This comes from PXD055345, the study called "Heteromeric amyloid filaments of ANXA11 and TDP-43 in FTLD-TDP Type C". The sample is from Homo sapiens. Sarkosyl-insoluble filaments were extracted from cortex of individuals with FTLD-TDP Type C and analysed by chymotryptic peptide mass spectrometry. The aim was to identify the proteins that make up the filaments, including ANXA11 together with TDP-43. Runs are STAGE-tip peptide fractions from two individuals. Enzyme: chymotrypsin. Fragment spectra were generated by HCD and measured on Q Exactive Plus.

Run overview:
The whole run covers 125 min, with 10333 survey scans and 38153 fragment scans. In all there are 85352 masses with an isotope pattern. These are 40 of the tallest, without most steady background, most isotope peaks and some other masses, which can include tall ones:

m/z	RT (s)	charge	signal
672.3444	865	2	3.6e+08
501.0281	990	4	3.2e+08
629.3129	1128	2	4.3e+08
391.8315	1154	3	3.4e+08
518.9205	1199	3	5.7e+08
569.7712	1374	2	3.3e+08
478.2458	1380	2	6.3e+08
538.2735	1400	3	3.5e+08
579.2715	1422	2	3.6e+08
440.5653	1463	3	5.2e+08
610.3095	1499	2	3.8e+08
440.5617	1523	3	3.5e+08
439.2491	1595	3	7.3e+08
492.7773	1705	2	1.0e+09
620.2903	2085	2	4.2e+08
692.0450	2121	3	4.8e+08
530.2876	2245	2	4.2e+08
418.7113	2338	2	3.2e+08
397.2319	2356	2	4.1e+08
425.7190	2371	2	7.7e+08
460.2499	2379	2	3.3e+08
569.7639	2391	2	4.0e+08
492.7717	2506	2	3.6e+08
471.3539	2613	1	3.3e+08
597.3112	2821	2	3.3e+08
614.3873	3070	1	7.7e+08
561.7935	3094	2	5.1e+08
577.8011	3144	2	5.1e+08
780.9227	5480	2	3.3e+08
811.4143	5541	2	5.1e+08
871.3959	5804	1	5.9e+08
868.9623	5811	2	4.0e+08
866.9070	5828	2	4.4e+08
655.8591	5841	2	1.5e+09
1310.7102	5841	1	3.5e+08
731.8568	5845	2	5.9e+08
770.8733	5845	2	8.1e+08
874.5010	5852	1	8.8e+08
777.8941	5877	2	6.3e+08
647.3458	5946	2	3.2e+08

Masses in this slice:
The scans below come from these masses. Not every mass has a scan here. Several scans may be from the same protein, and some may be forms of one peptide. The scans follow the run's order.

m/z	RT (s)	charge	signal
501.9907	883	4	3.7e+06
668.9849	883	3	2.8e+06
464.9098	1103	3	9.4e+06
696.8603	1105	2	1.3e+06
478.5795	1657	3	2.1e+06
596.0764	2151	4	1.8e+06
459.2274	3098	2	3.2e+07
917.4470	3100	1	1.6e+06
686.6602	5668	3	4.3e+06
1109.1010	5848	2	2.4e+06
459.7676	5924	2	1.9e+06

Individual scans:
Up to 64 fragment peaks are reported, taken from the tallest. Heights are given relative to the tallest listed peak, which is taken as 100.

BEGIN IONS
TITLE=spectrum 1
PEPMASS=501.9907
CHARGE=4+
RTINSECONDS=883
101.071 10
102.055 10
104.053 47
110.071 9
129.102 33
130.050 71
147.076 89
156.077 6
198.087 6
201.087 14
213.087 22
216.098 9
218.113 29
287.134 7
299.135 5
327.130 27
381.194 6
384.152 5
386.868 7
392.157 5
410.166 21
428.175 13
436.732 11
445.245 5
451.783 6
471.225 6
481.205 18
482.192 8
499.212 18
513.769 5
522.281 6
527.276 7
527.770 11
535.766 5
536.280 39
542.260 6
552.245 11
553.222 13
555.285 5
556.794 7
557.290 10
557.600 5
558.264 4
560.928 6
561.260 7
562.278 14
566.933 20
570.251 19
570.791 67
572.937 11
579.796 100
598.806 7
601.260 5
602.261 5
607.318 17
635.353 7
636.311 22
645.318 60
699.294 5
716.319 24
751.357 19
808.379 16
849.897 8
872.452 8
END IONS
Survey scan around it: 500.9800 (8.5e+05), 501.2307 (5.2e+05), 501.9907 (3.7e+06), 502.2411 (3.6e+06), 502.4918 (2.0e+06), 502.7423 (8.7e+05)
Matches:
1) KKERNTDQASMPDNTAAQ (confidence 99%)
Source protein: Myosin-9 (MYH9, P35579) (or a close relative)
Ion assignments:
imm Q	101.07
imm E	102.06
imm M	104.05
b(2)^2+	129.10
y(1)-NH3	130.05
y(1)	147.08
internal NT-H2O	198.09
y(2)-NH3	201.09
internal PD	213.09
internal NT	216.10
y(2)	218.11
internal QAS	287.13
internal PDN	327.13
b(10)^3+	386.87
internal PDNT	428.18
b(7)^2+	436.73
internal PDNTA	499.21
b(9)-H2O^2+	527.28
b(9)-NH3^2+	527.77
b(9)^2+	536.28
internal PDNTAA	570.25
b(10)-H2O^2+	570.79
b(15)^3+	572.94
b(10)^2+	579.80
y(6)-H2O	601.26
b(11)-H2O^2+	636.31
b(11)^2+	645.32
y(7)-NH3	699.29
y(7)	716.32
b(13)^2+	751.36
b(14)^2+	808.38
b(15)-H2O^2+	849.90
b(7)	872.45

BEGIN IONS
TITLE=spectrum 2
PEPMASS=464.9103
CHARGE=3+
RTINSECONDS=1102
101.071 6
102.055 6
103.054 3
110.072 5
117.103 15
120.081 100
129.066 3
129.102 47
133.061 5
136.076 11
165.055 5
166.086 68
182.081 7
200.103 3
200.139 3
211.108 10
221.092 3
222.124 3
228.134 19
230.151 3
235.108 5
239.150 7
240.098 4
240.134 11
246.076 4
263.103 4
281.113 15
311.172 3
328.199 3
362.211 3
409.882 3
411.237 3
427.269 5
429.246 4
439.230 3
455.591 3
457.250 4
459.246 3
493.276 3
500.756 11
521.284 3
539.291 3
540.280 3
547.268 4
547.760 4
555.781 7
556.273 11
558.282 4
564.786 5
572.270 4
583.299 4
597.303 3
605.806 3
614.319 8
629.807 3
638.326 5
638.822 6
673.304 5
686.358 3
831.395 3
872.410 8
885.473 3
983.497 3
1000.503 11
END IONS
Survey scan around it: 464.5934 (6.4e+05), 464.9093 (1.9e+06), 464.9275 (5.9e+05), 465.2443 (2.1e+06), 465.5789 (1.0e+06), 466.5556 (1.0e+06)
Matches:
1) VQKAQTKEQADF (confidence 98%)
Source protein: Myosin-9 (MYH9, P35579) (or a close relative)
Ion assignments:
imm Q	101.07
imm E	102.06
imm F	120.08
y(1)	166.09
internal AQ	200.10
a(2)	200.14
b(2)-NH3	211.11
b(2)	228.13
internal TK	230.15
y(2)-H2O	263.10
y(2)	281.11
internal QKA	328.20
b(4)	427.27
internal KAQT	429.25
b(8)^2+	457.25
b(9)^2+	521.28
y(10)^2+	583.30
b(11)-NH3^2+	605.81
b(11)^2+	614.32
y(11)-H2O^2+	638.33
y(11)-NH3^2+	638.82

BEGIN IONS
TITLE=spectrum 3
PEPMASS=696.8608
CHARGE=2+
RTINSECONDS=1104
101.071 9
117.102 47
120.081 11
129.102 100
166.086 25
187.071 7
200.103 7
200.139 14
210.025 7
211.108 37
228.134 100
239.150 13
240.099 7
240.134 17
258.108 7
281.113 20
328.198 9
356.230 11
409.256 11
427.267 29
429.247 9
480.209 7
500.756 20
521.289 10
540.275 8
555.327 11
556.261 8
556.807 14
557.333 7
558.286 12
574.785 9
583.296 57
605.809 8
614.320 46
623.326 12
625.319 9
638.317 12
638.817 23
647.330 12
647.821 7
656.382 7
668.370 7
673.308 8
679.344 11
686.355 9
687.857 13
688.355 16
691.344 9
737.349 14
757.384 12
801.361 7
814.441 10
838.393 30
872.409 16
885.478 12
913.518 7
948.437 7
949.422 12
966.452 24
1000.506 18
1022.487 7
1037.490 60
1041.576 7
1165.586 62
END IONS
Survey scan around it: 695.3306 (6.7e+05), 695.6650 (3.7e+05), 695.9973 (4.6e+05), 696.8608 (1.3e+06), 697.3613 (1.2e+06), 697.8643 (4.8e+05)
Same neutral mass as scan 2, in a different charge state and at about the same time. Recurring here: scan 2's b(2), b(4), b(9)^2+, b(11)^2+, y(1), y(2) and y(10)^2+.
Matches:
1) VQKAQTKEQADF (confidence 99%)
Source protein: Myosin-9 (MYH9, P35579) (or a close relative)
Ion assignments:
imm Q	101.07
imm F	120.08
y(1)	166.09
internal AD	187.07
internal AQ	200.10
a(2)	200.14
b(2)-NH3	211.11
b(2)	228.13
internal EQ-H2O	240.10
internal EQ	258.11
y(2)	281.11
internal QKA	328.20
b(3)	356.23
b(4)-H2O	409.26
b(4)	427.27
internal KAQT	429.25
y(4)	480.21
b(9)^2+	521.29
b(5)	555.33
b(10)^2+	556.81
y(10)-NH3^2+	574.79
y(10)^2+	583.30
b(11)-NH3^2+	605.81
b(11)^2+	614.32
y(11)-H2O^2+	638.32
y(11)-NH3^2+	638.82
y(11)^2+	647.33
precursor-H2O^2+	687.86
precursor-H2O^2+ iso1	688.36
y(6)	737.35
y(7)	838.39
b(8)	913.52
y(8)-H2O	948.44
y(8)-NH3	949.42
y(8)	966.45
y(9)	1037.49
b(9)	1041.58
y(10)	1165.59

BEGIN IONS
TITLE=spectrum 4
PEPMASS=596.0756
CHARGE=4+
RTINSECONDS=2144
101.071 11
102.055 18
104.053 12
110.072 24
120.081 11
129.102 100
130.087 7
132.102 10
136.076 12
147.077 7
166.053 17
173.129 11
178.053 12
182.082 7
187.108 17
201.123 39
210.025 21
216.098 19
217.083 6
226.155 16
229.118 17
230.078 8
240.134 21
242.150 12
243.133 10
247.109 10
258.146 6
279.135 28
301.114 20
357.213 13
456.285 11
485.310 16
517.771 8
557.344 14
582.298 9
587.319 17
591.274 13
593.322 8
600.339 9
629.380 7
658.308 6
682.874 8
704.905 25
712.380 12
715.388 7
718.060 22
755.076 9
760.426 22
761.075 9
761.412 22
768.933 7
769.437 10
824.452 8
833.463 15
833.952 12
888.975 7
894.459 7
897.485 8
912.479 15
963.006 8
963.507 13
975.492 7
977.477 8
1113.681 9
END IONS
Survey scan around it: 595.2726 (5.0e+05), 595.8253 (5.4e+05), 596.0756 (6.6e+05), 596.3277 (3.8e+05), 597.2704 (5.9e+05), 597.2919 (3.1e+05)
Matches:
1) VEKVMQEQGTHPKFQKPKQL with an M+1 precursor (confidence 99%)
Source protein: Myosin-9 (MYH9, P35579)
Ion assignments:
imm Q	101.07
imm E	102.06
imm M	104.05
imm H	110.07
imm F	120.08
y(1)	132.10
a(2)	201.12
b(2)	229.12
y(2)-H2O	242.15
y(2)-NH3	243.13
b(3)	357.21
b(4)	456.29
y(4)	485.31
y(9)^2+	557.34
b(5)	587.32
internal PKFQK	629.38
y(12)^2+	704.91
b(6)	715.39
y(18)^3+	718.06
y(13)-NH3^2+	760.43
y(19)^3+	761.08
y(19)^3+ iso1	761.41
y(13)^2+	768.93
y(13)^2+ iso1	769.44
y(14)-H2O^2+	824.45
y(14)^2+	833.46
y(15)-NH3^2+	888.98
y(15)^2+	897.49
y(16)^2+	963.01
y(16)^2+ iso1	963.51
y(9)	1113.68

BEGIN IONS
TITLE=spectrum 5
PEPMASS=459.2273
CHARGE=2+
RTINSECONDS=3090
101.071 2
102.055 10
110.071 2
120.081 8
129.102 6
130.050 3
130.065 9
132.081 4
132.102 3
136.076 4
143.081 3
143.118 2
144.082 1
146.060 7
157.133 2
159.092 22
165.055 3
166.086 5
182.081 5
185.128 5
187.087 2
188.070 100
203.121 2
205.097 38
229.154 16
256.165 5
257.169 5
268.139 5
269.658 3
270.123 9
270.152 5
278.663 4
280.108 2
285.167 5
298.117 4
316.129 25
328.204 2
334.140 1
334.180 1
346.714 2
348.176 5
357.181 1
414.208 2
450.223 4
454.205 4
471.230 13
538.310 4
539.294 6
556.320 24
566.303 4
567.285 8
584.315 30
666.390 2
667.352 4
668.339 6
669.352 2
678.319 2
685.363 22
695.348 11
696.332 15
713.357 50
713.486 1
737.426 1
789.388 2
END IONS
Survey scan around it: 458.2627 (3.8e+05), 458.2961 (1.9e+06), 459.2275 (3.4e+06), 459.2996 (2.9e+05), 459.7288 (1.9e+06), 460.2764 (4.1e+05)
Matches:
1) QREGIEW (confidence 99%)
Source protein: Myosin-9 (MYH9, P35579) (or a close relative)
Ion assignments:
a(1)	101.07
imm E	102.06
imm W	159.09
y(1)-H2O	187.09
y(1)	205.10
a(2)	257.17
b(2)-NH3	268.14
b(2)	285.17
y(2)-H2O	316.13
y(2)	334.14
b(6)-H2O^2+	348.18
b(6)^2+	357.18
b(3)	414.21
precursor-H2O^2+	450.22
b(4)-NH3	454.21
b(4)	471.23
a(5)	556.32
b(5)-H2O	566.30
b(5)-NH3	567.29
b(5)	584.32
a(6)	685.36
b(6)-H2O	695.35
b(6)-NH3	696.33
b(6)	713.36
y(6)	789.39

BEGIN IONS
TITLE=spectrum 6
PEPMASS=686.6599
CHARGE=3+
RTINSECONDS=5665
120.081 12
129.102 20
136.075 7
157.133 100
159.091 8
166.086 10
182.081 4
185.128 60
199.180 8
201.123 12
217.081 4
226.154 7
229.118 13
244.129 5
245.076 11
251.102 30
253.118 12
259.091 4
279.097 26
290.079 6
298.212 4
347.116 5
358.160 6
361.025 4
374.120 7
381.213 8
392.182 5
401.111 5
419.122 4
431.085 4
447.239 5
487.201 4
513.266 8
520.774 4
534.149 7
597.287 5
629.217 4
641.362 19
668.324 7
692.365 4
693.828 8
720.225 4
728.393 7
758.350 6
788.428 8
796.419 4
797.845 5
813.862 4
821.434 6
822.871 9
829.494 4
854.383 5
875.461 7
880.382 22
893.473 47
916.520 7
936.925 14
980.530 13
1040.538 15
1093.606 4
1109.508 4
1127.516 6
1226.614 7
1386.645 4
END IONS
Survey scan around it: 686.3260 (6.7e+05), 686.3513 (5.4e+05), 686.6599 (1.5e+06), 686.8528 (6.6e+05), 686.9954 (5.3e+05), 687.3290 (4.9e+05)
Matches:
1) ALLDEEC(+57.02)WFPKATDKSF with an M+1 precursor (confidence 99%)
Source protein: Myosin-9 (MYH9, P35579) (or a close relative)
Ion assignments:
imm F	120.08
a(2)	157.13
imm W	159.09
y(1)	166.09
b(2)	185.13
internal LD-CO	201.12
internal TD	217.08
internal PK	226.15
internal LD	229.12
internal DK	244.13
internal DE	245.08
y(2)	253.12
internal EE	259.09
internal EC(+57.02)	290.08
b(3)	298.21
internal C(+57.02)W	347.12
internal LDE	358.16
internal DEE	374.12
y(3)	381.21
internal EEC(+57.02)-H2O	401.11
internal EEC(+57.02)	419.12
y(8)^2+	447.24
internal LDEE	487.20
internal PKATD	513.27
y(9)^2+	520.77
internal DEEC(+57.02)	534.15
y(5)	597.29
internal PKATDK	641.36
y(6)	668.32
y(11)^2+	693.83
y(12)^2+	758.35
y(7)	796.42
y(13)-H2O^2+	813.86
y(13)^2+	822.87
y(8)-H2O	875.46
y(14)^2+	880.38
y(8)	893.47
y(15)^2+	936.93
y(9)	1040.54
y(10)	1226.61
y(11)	1386.65

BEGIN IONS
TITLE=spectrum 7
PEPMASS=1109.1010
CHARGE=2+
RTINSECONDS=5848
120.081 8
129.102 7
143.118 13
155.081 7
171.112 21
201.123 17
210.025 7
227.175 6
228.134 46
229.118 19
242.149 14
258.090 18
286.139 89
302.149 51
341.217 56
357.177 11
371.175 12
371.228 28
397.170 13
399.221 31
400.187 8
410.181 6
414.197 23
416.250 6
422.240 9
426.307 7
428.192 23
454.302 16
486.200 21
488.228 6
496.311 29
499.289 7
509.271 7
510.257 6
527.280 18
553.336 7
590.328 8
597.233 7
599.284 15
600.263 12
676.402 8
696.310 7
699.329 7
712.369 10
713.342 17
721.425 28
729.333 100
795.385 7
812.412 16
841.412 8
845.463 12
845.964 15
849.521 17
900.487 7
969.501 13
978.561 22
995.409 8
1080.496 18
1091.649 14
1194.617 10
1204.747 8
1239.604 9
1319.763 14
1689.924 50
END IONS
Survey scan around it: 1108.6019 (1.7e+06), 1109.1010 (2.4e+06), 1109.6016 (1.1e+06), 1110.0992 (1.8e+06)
Matches:
1) GLDLQPC(+57.02)IDLIEKPAGPPGIL with an M+1 precursor (confidence 99%)
Source protein: Myosin-9 (MYH9, P35579)
Ion assignments:
a(2)	143.12
b(2)	171.11
y(2)-H2O	227.18
b(3)	286.14
internal DLQ	357.18
internal PC(+57.02)I	371.18
a(4)	371.23
b(4)	399.22
internal PC(+57.02)ID	486.20
y(5)	496.31
a(5)	499.29
b(5)-H2O	509.27
b(5)-NH3	510.26
b(5)	527.28
y(6)	553.34
internal PC(+57.02)IDL	599.28
internal PC(+57.02)IDLI	712.37
y(8)	721.43
y(16)^2+	845.46
y(16)^2+ iso1	845.96
y(9)	849.52
b(17)-H2O^2+	900.49
y(10)	978.56
y(11)	1091.65
y(12)	1204.75
y(13)	1319.76
y(16)	1689.92

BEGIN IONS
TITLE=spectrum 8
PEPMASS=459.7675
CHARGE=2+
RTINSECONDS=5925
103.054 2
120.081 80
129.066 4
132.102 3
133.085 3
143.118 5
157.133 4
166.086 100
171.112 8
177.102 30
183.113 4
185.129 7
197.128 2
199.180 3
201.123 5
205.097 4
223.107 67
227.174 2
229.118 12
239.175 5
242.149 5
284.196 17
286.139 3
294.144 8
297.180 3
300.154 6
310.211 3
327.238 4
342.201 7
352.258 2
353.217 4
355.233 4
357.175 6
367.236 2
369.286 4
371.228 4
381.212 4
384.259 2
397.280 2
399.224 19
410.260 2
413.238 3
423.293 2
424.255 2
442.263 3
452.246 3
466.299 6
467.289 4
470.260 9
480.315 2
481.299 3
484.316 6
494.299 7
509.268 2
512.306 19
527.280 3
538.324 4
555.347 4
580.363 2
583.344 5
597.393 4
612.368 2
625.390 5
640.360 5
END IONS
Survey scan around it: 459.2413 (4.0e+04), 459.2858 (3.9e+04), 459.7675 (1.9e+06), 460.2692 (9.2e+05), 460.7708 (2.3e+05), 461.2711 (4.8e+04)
Matches:
1) IGILDIAGF (confidence 50%)
2) LGILDIAGF (confidence 50%)
Source protein: Myosin-9 (MYH9, P35579) (or a close relative)
Ion assignments under the best match:
imm F	120.08
internal AG	129.07
a(2)	143.12
internal IA-CO	157.13
y(1)	166.09
b(2)	171.11
internal IA	185.13
internal IL-CO	199.18
internal LD-CO	201.12
y(2)-H2O	205.10
y(2)	223.11
internal IL	227.17
internal LD	229.12
internal IAG	242.15
b(3)	284.20
y(3)	294.14
internal DIA	300.15
internal ILD	342.20
internal DIAG	357.18
a(4)	369.29
b(4)	397.28
internal GILD	399.22
internal LDIA	413.24
b(5)-H2O	494.30
b(5)	512.31
a(6)	597.39
b(6)	625.39

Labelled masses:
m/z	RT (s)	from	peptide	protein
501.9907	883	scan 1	KKERNTDQASMPDNTAAQ	MYH9 (or a close relative)
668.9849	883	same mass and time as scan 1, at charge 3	KKERNTDQASMPDNTAAQ	MYH9 (or a close relative)
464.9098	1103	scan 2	VQKAQTKEQADF	MYH9 (or a close relative)
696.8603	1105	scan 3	VQKAQTKEQADF	MYH9 (or a close relative)
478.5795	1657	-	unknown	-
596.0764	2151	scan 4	VEKVMQEQGTHPKFQKPKQL with an M+1 precursor	MYH9
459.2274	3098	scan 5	QREGIEW	MYH9 (or a close relative)
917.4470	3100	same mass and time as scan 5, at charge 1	QREGIEW	MYH9 (or a close relative)
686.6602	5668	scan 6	ALLDEEC(+57.02)WFPKATDKSF with an M+1 precursor	MYH9 (or a close relative)
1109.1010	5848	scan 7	GLDLQPC(+57.02)IDLIEKPAGPPGIL with an M+1 precursor	MYH9
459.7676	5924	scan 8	IGILDIAGF (I or L uncertain)	MYH9 (or a close relative)

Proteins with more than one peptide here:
- Scans 1, 2, 3, 4, 5, 6, 7 and 8: 7 peptides of Myosin-9 (MYH9, P35579). These scans cover residues 355-372, 401-412, 448-456, 493-499 and 505-562 of its 1960 residues. 5 of the peptides could also come from a close relative.